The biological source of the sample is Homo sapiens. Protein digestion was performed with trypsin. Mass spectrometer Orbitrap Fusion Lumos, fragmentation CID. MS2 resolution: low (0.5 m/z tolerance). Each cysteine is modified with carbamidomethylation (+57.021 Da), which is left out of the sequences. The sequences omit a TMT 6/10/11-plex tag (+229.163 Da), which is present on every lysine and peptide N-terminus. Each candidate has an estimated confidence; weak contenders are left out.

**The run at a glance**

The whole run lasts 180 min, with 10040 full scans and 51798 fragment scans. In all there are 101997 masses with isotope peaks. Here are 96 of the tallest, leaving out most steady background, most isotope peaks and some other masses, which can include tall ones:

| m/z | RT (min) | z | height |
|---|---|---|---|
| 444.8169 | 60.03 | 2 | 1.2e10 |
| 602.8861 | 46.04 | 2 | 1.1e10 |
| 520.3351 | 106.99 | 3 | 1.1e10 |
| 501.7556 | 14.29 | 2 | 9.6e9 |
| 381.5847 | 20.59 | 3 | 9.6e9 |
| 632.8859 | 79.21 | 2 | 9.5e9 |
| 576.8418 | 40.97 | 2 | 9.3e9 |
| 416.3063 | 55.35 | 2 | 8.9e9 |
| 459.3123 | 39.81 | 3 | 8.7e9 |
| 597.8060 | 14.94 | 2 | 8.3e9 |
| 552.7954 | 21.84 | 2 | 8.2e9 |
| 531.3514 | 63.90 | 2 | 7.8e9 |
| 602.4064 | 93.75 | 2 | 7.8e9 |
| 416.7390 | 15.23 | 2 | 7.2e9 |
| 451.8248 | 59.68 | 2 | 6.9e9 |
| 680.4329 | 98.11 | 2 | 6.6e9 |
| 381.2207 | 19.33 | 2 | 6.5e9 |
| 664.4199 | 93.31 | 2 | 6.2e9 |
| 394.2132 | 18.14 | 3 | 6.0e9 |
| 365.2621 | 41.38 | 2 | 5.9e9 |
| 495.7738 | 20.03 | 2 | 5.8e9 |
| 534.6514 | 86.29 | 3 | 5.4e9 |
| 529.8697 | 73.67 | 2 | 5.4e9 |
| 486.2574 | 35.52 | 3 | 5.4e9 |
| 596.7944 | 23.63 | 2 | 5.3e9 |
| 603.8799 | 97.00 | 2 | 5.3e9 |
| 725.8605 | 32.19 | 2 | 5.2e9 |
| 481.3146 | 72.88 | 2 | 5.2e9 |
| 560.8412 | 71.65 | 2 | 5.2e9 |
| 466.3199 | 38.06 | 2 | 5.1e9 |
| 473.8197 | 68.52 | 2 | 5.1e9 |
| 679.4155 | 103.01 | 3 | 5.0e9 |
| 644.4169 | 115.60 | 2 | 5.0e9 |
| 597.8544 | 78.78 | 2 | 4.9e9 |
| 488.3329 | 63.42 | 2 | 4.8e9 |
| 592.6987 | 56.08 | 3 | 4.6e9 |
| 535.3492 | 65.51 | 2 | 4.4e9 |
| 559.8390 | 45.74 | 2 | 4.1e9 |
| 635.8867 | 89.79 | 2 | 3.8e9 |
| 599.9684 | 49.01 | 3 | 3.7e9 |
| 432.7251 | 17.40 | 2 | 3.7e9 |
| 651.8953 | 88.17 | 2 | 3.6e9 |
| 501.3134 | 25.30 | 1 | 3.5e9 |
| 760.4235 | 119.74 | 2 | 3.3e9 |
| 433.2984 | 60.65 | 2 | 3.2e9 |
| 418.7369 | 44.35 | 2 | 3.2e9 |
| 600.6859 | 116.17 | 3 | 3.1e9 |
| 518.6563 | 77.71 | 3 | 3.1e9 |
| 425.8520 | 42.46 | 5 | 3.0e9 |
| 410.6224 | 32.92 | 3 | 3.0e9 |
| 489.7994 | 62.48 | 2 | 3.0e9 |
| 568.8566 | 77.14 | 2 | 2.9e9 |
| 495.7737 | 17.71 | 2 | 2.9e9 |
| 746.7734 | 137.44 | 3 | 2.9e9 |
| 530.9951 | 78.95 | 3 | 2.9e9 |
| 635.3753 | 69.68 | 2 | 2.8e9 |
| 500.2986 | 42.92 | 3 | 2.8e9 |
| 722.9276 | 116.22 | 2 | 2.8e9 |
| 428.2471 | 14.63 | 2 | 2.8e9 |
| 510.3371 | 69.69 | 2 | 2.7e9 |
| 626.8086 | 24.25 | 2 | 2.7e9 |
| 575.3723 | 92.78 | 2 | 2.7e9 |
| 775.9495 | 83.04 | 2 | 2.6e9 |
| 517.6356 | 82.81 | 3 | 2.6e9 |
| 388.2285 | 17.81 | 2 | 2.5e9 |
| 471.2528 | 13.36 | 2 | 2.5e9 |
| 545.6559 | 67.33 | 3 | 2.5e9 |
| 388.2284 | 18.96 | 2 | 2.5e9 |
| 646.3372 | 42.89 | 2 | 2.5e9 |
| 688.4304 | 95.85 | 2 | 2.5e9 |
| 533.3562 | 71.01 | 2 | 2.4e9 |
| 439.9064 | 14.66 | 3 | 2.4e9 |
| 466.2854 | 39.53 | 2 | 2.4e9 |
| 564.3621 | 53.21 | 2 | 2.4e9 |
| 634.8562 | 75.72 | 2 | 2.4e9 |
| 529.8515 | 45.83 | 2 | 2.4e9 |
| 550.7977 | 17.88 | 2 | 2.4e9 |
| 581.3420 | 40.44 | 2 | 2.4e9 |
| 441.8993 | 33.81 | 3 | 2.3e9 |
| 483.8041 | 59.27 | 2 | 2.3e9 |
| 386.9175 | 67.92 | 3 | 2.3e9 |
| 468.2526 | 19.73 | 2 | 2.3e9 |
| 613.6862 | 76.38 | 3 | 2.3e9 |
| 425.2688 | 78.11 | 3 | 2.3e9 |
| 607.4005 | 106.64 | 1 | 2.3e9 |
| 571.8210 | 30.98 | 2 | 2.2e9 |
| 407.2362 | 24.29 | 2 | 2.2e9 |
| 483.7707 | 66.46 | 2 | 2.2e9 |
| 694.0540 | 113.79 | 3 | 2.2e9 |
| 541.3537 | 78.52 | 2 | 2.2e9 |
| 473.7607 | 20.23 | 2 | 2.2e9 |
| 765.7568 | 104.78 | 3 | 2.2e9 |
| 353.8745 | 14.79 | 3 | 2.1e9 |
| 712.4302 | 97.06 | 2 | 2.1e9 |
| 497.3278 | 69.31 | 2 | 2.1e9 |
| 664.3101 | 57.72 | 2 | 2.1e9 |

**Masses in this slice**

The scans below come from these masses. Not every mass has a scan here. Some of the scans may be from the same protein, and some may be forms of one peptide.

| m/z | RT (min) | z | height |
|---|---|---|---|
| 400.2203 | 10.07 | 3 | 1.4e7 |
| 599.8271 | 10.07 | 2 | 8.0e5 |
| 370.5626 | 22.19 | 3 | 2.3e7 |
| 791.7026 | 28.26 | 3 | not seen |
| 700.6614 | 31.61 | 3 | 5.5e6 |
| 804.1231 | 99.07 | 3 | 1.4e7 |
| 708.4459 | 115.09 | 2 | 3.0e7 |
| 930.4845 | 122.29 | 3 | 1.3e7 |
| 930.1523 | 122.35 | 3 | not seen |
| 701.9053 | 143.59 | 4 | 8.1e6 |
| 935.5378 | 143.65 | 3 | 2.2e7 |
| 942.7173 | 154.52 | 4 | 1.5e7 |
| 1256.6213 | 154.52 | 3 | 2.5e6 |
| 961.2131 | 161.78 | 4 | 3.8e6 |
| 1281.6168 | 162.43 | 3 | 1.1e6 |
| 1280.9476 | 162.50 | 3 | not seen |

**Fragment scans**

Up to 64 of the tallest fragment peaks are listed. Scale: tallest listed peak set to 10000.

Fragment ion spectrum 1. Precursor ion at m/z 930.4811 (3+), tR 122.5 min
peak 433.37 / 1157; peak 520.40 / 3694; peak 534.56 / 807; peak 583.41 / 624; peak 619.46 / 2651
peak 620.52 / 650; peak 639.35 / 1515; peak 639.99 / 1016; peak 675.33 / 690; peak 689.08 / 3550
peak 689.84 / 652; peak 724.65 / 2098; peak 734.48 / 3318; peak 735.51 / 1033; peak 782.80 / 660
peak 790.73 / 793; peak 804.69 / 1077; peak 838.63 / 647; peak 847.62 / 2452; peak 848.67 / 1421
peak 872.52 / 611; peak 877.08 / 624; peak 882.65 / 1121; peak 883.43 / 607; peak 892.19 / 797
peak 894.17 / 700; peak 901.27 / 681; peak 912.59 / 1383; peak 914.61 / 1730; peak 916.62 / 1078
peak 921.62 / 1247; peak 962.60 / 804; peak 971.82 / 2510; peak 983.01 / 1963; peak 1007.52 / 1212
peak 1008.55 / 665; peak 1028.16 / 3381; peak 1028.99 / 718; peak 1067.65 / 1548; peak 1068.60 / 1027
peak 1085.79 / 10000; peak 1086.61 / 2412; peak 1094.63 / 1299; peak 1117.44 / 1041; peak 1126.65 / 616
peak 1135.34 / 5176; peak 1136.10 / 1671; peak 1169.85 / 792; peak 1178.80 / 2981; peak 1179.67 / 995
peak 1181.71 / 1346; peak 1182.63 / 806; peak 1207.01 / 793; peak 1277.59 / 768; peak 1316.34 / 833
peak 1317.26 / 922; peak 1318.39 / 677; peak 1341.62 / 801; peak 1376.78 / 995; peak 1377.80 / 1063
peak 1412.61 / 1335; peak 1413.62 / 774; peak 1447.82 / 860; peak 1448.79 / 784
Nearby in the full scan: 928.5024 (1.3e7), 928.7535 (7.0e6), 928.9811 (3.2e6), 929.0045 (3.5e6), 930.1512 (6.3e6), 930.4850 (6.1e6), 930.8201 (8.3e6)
Peptide candidates:
1. FRIEYEPLVACSSCLDVSGK with an M+1 precursor | weak
2. FR[+0.9840]IEYEPLVACSSCLDVSGK | very weak
The 1 Da shift has two readings: isotope or deamidation.
Fragments explained for the leading candidate: 1085.79 is b16^2; 1135.34 is b17^2; 520.40 is y3; 689.08 is b9^2; 1028.16 is b15^2; 734.48 is y5; 1178.80 is b18^2; 619.46 is y4; 971.82 is b14^2; 847.62 is y6; 724.65 is b10^2; 1067.65 is b6; 639.35 is b8^2; 848.67 is y6 13C; 1181.71 is y9; 1412.61 is y11; 1094.63 is y8; 921.62 is b5-NH3; 1007.52 is y7 or y16^2; 433.37 is y2; 882.65 is b13-H2O^2; 804.69 is b11^2; 1377.80 is b9 13C; 735.51 is y5 13C; 1068.60 is b6 13C; 1376.78 is b9; 1447.82 is b10; 534.56 is b6^2; 1182.63 is y9 13C; 962.60 is b14-H2O^2; 1341.62 is y10; 1169.85 is b18-H2O^2; 1448.79 is b10 13C; 1413.62 is y11 13C; 620.52 is y4 13C

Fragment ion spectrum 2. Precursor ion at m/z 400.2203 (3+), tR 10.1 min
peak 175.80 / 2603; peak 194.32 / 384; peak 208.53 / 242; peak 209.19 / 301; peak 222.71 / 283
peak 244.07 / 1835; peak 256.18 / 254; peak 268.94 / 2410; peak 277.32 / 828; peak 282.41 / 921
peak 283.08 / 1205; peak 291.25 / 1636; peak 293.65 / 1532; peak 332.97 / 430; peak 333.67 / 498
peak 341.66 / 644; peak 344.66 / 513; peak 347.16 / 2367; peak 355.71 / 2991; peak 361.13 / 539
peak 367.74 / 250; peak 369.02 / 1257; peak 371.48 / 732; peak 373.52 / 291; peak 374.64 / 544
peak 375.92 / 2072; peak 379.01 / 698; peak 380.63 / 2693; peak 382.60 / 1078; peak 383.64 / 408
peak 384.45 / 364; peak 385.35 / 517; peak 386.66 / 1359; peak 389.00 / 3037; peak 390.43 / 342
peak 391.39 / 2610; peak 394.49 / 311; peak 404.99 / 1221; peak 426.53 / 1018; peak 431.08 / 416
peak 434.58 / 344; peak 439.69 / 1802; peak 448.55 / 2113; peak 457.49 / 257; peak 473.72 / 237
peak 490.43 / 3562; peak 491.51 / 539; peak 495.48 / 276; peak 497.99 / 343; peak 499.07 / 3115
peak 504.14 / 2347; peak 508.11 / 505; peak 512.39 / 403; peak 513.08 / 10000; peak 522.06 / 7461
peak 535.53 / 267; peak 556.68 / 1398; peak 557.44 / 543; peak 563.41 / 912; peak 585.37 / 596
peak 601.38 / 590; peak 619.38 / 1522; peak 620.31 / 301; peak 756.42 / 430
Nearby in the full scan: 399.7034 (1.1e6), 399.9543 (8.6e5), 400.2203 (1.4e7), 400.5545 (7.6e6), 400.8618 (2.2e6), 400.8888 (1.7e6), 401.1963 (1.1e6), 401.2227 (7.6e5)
Peptide candidates:
1. RGHEVSER | very strong
Peaks accounted for: 513.08 is b7^2; 490.43 is y4; 391.39 is y3; 504.14 is b7-H2O^2; 448.55 is b6^2; 619.38 is y5; 404.99 is b5^2; 563.41 is b3-NH3; 379.01 is y6^2; 491.51 is y4 13C; 756.42 is y6; 620.31 is y5 13C

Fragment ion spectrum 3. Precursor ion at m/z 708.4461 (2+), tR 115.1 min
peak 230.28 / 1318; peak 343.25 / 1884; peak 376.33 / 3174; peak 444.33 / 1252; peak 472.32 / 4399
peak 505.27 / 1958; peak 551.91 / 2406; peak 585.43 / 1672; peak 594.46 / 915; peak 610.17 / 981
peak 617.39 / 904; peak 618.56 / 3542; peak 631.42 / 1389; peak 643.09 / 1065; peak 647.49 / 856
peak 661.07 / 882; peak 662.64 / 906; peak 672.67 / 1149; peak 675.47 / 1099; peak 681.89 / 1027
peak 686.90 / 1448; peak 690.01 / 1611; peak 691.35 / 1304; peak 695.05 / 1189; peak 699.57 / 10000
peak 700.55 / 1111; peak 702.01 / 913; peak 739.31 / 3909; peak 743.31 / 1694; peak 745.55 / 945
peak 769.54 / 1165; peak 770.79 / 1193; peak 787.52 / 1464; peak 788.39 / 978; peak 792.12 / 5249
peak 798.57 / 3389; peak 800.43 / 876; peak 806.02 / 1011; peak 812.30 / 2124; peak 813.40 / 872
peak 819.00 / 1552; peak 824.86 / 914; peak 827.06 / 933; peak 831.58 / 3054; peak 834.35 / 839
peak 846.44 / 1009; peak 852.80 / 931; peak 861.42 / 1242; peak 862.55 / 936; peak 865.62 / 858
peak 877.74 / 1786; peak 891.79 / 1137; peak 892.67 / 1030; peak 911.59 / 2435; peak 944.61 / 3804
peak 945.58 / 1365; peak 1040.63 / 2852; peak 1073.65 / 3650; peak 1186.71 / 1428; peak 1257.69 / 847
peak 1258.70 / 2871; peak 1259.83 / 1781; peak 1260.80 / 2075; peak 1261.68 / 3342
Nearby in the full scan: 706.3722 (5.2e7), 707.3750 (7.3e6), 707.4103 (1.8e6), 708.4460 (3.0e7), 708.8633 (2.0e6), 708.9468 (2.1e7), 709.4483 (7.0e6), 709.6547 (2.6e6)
Peptide candidates:
1. LEINVLEK | very strong
Peaks accounted for: 699.57 is prec-H2O^2; 472.32 is b2; 944.61 is y6; 1073.65 is y7; 618.56 is y3; 798.57 is b5; 376.33 is y1; 831.58 is y5; 1040.63 is b7; 911.59 is b6; 505.27 is y2; 343.25 is b1; 585.43 is b3; 945.58 is y6 13C; 444.33 is a2

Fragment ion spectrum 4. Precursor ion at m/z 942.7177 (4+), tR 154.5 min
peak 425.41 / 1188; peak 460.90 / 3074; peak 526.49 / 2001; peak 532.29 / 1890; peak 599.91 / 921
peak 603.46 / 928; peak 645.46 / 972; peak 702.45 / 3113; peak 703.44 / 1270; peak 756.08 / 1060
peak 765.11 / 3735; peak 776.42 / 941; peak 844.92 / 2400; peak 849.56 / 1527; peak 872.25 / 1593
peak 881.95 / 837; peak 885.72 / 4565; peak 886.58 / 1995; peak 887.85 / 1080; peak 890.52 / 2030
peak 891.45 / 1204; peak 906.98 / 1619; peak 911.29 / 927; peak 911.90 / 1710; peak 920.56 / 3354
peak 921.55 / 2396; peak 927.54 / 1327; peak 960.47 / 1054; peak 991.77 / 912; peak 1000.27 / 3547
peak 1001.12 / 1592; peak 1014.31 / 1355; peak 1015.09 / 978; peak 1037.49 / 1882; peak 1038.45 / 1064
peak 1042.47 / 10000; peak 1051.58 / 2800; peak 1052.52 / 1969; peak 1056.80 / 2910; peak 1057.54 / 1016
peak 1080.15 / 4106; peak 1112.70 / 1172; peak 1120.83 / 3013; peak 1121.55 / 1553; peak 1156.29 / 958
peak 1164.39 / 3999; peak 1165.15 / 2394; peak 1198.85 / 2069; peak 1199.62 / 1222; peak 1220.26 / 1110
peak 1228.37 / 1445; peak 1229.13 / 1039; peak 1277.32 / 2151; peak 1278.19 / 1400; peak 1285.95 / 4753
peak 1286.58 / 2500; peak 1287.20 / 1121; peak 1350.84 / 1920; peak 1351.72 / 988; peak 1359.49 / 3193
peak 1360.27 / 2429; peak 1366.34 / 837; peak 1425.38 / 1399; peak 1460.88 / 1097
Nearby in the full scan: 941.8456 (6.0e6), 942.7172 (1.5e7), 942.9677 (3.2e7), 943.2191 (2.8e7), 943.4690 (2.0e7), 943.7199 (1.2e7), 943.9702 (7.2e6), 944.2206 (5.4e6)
Peptide candidates:
1. ATSNVFAMFDQSQIQEFKEAFNMIDQNR | very strong
Peaks accounted for: 1285.95 is y19^2; 885.72 is b14^2; 1164.39 is y17^2; 765.11 is b12^2; 1000.27 is y14^2; 920.56 is b7; 1359.49 is y20^2; 702.45 is b5; 460.90 is b7^2; 1120.83 is y16^2; 1056.80 is y15^2; 1051.58 is b8; 921.55 is b7 13C; 890.52 is y7; 1052.52 is b8 13C; 532.29 is y4; 1037.49 is y8; 849.56 is b6; 1228.37 is y18^2; 1014.31 is b16^2; 703.44 is b5 13C; 891.45 is y7 13C; 1038.45 is y8 13C; 645.46 is y5; 776.42 is y6; 603.46 is b4; 1366.34 is b20^2

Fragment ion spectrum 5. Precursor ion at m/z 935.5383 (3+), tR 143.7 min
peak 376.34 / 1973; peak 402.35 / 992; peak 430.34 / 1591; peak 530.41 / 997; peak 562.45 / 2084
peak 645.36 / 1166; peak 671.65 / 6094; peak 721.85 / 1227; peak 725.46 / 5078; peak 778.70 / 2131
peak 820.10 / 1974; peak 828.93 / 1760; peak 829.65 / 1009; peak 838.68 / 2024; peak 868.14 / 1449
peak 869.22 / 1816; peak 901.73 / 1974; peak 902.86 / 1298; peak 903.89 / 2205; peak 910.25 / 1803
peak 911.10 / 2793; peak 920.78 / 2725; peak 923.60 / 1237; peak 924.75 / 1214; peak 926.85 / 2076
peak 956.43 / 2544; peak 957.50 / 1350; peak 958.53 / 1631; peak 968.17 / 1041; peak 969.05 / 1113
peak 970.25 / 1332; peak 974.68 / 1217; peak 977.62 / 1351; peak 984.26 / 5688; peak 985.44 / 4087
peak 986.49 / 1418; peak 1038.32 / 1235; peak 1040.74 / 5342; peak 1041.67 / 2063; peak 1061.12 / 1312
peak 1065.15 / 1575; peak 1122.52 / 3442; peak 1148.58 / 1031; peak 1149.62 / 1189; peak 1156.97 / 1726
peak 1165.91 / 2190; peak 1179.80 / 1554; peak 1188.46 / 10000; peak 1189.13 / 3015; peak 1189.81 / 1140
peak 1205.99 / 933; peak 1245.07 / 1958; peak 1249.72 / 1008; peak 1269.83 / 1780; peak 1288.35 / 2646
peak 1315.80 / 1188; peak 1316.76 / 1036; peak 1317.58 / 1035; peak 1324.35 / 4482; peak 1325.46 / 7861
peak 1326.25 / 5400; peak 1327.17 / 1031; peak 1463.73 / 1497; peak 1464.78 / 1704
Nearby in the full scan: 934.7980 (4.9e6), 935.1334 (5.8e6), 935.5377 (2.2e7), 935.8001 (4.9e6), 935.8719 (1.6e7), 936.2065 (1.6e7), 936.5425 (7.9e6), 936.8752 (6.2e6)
Peptide candidates:
1. SIPVNEKDTLTYFIYSVK | very strong
Peaks accounted for: 1188.46 is y16^2; 671.65 is b8^2; 984.26 is b13^2; 1040.74 is b14^2; 725.46 is y4; 1122.52 is b15^2; 1165.91 is b16^2; 778.70 is b10^2; 562.45 is y3; 838.68 is y5; 820.10 is b11-H2O^2; 901.73 is b12-H2O^2; 376.34 is y1; 1245.07 is y17^2; 828.93 is b11^2; 430.34 is b2; 1148.58 is y7; 1249.72 is y8; 402.35 is a2

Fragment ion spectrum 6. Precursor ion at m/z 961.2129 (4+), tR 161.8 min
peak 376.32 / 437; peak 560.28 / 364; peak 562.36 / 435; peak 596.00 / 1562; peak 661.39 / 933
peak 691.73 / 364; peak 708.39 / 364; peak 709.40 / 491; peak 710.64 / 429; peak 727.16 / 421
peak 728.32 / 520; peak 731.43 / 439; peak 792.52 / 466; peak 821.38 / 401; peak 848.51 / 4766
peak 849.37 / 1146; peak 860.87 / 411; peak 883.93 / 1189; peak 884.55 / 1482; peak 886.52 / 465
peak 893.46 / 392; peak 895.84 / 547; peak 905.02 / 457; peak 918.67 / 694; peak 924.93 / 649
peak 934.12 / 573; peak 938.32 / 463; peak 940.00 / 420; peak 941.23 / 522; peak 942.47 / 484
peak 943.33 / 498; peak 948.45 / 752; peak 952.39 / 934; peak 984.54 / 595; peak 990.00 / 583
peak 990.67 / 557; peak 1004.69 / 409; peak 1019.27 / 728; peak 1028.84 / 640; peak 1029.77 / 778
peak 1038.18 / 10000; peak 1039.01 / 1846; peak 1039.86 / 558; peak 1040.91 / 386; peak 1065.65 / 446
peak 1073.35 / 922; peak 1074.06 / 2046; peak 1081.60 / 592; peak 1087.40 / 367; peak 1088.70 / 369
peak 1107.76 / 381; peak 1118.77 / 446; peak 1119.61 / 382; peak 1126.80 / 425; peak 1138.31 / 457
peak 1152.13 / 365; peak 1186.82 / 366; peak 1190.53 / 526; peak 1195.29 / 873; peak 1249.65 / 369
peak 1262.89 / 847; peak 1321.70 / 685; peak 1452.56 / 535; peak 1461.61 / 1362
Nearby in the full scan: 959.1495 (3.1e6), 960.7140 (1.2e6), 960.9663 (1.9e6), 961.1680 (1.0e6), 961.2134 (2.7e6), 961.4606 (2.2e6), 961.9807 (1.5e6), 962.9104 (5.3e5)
Peptide candidates:
1. NPTDAYLDAMMNEAPGPINFTM[+15.9949]FLTMFGEK with an M+1 precursor | weak
2. NPTDAYLDAMMNEAPGPIN[+0.9840]FTM[+15.9949]FLTMFGEK | very weak
3. NPTDAYLDAMMNEAPGPIN[+0.9840]FTMFLTM[+15.9949]FGEK | very weak
Fragments explained for the leading candidate: 1038.18 is y16^2; 848.51 is b13^2; 596.00 is b9^2; 883.93 is b14^2; 661.39 is b10^2; 1073.35 is y17^2; 1195.29 is y19^2; 1321.70 is b10; 1452.56 is b11; 1190.53 is b9; 728.32 is b5; 709.40 is y4; 1138.31 is y18^2; 376.32 is y1; 562.36 is y3; 1004.69 is b7

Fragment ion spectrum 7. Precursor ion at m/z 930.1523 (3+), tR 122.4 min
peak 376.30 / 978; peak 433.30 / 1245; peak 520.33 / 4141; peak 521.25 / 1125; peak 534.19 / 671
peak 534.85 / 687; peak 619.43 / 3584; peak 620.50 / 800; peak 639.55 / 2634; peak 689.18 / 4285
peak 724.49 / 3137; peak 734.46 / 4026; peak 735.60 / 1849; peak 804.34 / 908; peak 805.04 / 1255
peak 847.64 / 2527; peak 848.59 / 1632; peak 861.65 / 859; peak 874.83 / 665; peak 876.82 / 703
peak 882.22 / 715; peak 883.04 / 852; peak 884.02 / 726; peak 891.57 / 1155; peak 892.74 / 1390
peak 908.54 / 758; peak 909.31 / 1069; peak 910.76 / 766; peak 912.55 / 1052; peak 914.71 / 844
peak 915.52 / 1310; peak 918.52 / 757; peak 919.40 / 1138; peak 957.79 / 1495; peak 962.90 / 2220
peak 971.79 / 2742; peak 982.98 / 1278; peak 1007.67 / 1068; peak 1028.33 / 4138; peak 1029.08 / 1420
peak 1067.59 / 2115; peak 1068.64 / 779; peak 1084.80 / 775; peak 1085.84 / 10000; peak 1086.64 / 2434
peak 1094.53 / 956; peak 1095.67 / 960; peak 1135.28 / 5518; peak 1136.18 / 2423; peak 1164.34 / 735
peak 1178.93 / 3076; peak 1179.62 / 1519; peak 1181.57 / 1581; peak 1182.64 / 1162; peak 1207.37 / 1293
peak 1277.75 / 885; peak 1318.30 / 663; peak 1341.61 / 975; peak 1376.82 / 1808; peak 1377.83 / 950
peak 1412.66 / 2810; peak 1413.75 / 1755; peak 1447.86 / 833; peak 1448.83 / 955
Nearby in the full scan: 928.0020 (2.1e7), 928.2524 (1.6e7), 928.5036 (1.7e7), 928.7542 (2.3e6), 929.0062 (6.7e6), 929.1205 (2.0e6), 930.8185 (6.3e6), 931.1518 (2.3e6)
Peptide candidates:
1. FRIEYEPLVACSSCLDVSGK | very strong
Peaks accounted for: 1085.84 is b16^2; 1135.28 is b17^2; 689.18 is b9^2; 520.33 is y3; 1028.33 is b15^2; 734.46 is y5; 619.43 is y4; 724.49 is b10^2; 1178.93 is b18^2; 1412.66 is y11; 971.79 is b14^2; 639.55 is b8^2; 847.64 is y6; 1067.59 is b6; 735.60 is y5 13C; 1376.82 is b9; 1413.75 is y11 13C; 848.59 is y6 13C; 1181.57 is y9; 1207.37 is b19^2; 433.30 is y2; 1182.64 is y9 13C; 891.57 is b13^2; 521.25 is y3 13C; 1007.67 is y16^2 or y7; 376.30 is y1; 1341.61 is y10; 1094.53 is y8; 1377.83 is b9 13C; 1277.75 is b8; 861.65 is y14^2; 1447.86 is b10; 620.50 is y4 13C; 1068.64 is b6 13C; 534.19 is b6^2

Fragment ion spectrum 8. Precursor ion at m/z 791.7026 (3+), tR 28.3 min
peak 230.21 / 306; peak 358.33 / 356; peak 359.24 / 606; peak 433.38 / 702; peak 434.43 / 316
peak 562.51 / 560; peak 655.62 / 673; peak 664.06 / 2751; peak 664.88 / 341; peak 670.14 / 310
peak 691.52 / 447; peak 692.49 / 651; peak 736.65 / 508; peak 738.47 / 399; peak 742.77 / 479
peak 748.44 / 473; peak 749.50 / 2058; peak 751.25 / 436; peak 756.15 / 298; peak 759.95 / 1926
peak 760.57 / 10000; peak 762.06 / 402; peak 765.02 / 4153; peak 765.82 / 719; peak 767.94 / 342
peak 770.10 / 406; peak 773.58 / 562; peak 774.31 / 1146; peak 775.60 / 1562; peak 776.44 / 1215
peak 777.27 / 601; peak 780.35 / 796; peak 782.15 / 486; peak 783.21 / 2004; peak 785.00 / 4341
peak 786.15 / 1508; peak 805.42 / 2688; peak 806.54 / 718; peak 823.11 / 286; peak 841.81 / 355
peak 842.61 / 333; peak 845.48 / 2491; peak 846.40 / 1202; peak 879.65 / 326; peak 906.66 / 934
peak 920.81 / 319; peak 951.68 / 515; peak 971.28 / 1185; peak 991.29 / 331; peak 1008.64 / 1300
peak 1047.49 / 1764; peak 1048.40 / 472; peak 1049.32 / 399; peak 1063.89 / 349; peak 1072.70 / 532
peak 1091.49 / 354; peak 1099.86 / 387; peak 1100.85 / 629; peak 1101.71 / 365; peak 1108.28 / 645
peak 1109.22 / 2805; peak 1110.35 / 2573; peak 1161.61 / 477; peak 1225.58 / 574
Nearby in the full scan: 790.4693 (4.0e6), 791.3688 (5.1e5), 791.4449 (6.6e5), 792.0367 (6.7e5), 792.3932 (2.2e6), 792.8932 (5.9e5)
Peptide candidates:
1. QNGSNDSDRYSDNEEGK | very strong
Peaks accounted for: 785.00 is b12^2; 765.02 is y11^2; 664.06 is y9^2; 805.42 is y5; 845.48 is b6; 1047.49 is b8; 1008.64 is y16^2; 846.40 is b6 13C; 971.28 is b15^2; 906.66 is b14^2; 806.54 is y5 13C; 433.38 is y2; 562.51 is y3; 951.68 is y15^2; 1048.40 is b8 13C; 691.52 is y4; 879.65 is y13^2

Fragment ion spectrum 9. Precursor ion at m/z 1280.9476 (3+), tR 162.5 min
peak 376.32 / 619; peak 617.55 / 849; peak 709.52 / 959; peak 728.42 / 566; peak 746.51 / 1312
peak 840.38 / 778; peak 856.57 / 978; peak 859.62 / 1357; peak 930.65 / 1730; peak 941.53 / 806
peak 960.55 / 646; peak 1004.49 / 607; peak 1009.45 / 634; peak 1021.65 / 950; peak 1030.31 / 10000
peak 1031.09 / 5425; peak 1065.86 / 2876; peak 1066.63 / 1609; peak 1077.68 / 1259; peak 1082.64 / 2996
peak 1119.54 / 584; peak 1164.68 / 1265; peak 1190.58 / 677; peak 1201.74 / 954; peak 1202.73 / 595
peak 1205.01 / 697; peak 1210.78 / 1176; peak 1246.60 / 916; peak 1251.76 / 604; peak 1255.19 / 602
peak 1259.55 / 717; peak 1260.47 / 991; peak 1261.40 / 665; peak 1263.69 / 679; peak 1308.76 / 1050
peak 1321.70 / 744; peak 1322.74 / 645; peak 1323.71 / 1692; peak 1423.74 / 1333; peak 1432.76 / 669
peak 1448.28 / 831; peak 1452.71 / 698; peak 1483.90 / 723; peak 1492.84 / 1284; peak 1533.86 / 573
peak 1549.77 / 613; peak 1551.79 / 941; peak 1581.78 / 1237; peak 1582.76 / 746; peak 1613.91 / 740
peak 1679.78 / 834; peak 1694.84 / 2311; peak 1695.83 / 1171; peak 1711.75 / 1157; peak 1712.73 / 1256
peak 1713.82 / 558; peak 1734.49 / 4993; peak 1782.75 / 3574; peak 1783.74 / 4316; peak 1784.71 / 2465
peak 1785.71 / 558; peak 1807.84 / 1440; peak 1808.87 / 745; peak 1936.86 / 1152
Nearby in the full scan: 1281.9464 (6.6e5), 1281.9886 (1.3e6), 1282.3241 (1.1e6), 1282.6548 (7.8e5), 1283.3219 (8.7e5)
Peptide candidates:
1. NPTDAYLDAMM[+15.9949]NEAPGPINFTMFLTMFGEK | strong
2. NPTDAYLDAM[+15.9949]MNEAPGPINFTMFLTMFGEK | very weak
Too few site-determining ions to place the modification firmly.
Fragments explained for the leading candidate: 1030.31 is y16^2; 1783.74 is b14 13C; 1782.75 is b14; 1065.86 is y17^2; 1694.84 is y12; 1807.84 is y13; 1712.73 is b13 13C; 1695.83 is y12 13C; 1711.75 is b13; 1936.86 is b16; 1260.47 is y20^2; 856.57 is b13^2; 709.52 is y4; 1201.74 is y8; 941.53 is y6; 840.38 is y5; 1808.87 is y13 13C; 1321.70 is b10; 1205.01 is b20^2; 1190.58 is b9; 1322.74 is b10 13C; 376.32 is y1; 1004.49 is b7; 1251.76 is y20-H2O^2; 1255.19 is b21^2; 1202.73 is y8 13C; 1119.54 is b8; 728.42 is b5

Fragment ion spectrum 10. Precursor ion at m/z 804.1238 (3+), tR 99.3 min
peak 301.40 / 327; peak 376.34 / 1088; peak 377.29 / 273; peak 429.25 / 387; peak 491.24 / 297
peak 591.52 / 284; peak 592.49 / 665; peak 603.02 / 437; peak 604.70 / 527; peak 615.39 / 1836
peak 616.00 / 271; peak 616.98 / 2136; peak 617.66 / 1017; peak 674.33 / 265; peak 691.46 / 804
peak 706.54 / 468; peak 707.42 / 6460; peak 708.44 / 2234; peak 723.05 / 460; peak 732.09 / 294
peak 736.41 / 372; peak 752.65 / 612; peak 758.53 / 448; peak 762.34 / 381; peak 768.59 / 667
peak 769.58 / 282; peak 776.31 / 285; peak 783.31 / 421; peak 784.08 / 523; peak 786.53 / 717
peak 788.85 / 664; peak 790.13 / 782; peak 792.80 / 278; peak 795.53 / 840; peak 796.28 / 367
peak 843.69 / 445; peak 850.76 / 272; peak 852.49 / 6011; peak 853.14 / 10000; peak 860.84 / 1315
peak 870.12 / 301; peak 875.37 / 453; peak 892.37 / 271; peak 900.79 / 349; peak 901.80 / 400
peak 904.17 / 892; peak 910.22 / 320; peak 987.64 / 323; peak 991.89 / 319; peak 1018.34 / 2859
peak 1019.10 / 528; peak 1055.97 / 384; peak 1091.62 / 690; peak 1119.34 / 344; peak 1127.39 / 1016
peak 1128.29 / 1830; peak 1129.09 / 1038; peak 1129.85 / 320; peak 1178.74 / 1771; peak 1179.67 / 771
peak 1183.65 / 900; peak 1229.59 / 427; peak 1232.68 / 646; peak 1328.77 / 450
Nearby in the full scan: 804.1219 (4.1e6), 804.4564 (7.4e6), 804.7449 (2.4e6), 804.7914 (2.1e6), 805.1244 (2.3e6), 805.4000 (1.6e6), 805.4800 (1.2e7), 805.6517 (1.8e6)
Peptide candidates:
1. AQYDPAKPNYISLDK | very strong
Peaks accounted for: 707.42 is b4; 852.49 is y11^2; 1018.34 is b14^2; 708.44 is b4 13C; 616.98 is b7^2; 1178.74 is y8; 860.84 is b11^2; 376.34 is y1; 904.17 is b12^2; 691.46 is y4; 1179.67 is y8 13C; 768.59 is y9^2; 592.49 is b3; 1232.68 is b7; 429.25 is b2; 301.40 is b1; 910.22 is y12^2; 377.29 is y1 13C

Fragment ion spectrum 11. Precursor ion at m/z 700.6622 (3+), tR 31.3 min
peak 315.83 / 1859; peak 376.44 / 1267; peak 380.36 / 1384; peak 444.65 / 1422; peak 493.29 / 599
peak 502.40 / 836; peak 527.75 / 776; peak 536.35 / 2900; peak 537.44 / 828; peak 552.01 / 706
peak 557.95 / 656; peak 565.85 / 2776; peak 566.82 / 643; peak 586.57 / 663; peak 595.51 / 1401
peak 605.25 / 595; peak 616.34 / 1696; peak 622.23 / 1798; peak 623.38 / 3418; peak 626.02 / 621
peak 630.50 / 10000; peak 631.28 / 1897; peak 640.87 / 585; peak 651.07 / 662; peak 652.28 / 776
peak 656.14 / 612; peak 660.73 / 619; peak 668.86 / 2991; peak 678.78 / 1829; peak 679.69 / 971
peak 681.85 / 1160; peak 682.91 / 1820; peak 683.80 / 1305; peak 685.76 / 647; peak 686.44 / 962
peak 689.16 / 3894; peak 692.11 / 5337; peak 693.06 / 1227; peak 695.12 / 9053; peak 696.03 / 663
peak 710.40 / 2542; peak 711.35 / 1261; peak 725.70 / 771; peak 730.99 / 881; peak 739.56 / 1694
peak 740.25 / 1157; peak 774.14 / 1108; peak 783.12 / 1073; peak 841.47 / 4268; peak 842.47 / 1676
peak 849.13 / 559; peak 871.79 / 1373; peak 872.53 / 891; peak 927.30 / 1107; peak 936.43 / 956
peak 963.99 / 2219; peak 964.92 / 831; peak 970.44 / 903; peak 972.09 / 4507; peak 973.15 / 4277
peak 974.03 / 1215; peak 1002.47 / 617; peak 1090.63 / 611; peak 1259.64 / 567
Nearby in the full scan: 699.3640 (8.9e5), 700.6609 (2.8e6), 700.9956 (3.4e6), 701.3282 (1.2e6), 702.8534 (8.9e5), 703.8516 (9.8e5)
Peptide candidates:
1. ERDEENQEMSSCK | very strong
Peaks accounted for: 630.50 is b8^2; 841.47 is y5; 623.38 is y3; 536.35 is y2; 565.85 is b7^2; 710.40 is y4; 315.83 is b3^2; 739.56 is b10^2; 842.47 is y5 13C; 380.36 is b4^2; 871.79 is y12^2; 376.44 is y1; 711.35 is y4 13C; 783.12 is b11^2; 970.44 is y6; 537.44 is y2 13C; 1002.47 is b6; 1259.64 is b8

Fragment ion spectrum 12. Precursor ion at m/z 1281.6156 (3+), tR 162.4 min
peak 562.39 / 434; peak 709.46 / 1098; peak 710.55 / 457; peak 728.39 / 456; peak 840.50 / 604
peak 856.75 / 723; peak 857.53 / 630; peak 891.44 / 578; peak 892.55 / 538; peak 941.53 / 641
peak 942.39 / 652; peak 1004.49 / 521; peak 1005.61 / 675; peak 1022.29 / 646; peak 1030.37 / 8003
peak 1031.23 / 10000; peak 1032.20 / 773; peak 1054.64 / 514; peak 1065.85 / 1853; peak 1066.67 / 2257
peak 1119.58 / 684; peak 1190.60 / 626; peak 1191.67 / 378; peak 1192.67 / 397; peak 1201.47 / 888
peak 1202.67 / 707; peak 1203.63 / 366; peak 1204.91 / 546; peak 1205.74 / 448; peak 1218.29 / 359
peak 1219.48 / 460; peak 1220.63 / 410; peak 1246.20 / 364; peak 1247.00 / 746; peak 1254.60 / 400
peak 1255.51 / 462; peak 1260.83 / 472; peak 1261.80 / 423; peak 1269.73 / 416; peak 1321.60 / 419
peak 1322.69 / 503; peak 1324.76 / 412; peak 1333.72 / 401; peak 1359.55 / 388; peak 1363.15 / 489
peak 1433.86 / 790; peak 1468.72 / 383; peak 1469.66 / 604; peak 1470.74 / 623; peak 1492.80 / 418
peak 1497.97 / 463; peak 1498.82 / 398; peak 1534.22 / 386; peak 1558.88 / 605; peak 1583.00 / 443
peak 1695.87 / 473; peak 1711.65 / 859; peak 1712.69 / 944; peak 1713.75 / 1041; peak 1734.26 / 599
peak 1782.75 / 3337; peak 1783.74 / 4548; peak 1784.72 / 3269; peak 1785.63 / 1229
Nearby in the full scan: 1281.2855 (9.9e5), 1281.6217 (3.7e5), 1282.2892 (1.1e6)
Peptide candidates:
1. NPTDAYLDAMM[+15.9949]NEAPGPIN[+0.9840]FTMFLTMFGEK with an M+1 precursor | weak
2. NPTDAYLDAMM[+15.9949]N[+0.9840]EAPGPINFTMFLTMFGEK with an M+1 precursor | very weak
3. NPTDAYLDAMM[+15.9949]NEAPGPINFTMFLTMFGEK with an M+2 precursor | very weak
The 1 Da shift has two readings: isotope or deamidation.
Fragments explained for the leading candidate: 1030.37 is y16^2; 1783.74 is b14 13C; 1782.75 is b14; 1065.85 is y17^2 or b18-NH3^2; 709.46 is y4; 1712.69 is b13 13C; 1201.47 is y8; 1711.65 is b13; 1433.86 is y10; 1202.67 is y8 13C; 1119.58 is b8; 941.53 is y6; 1190.60 is b9; 840.50 is y5; 891.44 is b6; 1004.49 is b7; 1054.64 is y7; 1695.87 is y12; 710.55 is y4 13C; 728.39 is b5; 562.39 is y3; 1492.80 is b25-H2O^2; 1468.72 is b11; 1191.67 is b9 13C

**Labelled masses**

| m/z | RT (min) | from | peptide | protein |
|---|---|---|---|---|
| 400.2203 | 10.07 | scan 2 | RGHEVSER | ITPR3 |
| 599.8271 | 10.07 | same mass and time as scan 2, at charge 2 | RGHEVSER | ITPR3 |
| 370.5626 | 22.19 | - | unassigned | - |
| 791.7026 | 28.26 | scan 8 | QNGSNDSDRYSDNEEGK | TMPO |
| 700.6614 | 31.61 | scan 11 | ERDEENQEMSSCK | NBN |
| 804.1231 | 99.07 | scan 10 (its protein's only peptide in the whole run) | AQYDPAKPNYISLDK | MTERF3 (rests on one peptide) |
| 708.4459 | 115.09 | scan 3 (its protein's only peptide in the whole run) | LEINVLEK | CLK2 (rests on one peptide) |
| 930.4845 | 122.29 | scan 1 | FRIEYEPLVACSSCLDVSGK with an M+1 precursor (uncertain) | NBN, if the peptide is right |
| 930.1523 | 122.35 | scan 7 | FRIEYEPLVACSSCLDVSGK | NBN |
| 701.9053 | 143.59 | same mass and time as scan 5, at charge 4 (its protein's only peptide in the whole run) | SIPVNEKDTLTYFIYSVK | SAP30 (rests on one peptide) |
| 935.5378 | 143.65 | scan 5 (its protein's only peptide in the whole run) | SIPVNEKDTLTYFIYSVK | SAP30 (rests on one peptide) |
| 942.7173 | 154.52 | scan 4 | ATSNVFAMFDQSQIQEFKEAFNMIDQNR | MYL12B (or a close relative) |
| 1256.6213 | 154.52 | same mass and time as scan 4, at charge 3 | ATSNVFAMFDQSQIQEFKEAFNMIDQNR | MYL12B (or a close relative) |
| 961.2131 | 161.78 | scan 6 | NPTDAYLDAMMNEAPGPINFTM[+15.9949]FLTMFGEK with an M+1 precursor (modification uncertain) | MYL12B |
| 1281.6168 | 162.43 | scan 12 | NPTDAYLDAMM[+15.9949]NEAPGPIN[+0.9840]FTMFLTMFGEK with an M+1 precursor (uncertain) | MYL12B |
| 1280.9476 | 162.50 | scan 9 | NPTDAYLDAMM[+15.9949]NEAPGPINFTMFLTMFGEK (site uncertain) | MYL12B |

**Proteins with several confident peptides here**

- Scans 4, 6, 9 and 12: 2 peptides of Myosin regulatory light chain 12B (MYL12B, O14950). These scans cover residues 18-45 and 64-93 of its 172 residues. 1 of the peptides could also come from a close relative.
- Scans 7 and 11: 2 peptides of Nibrin (NBN, O60934). These scans cover residues 106-125 and 467-479 of its 754 residues. Scan 1 may belong here too.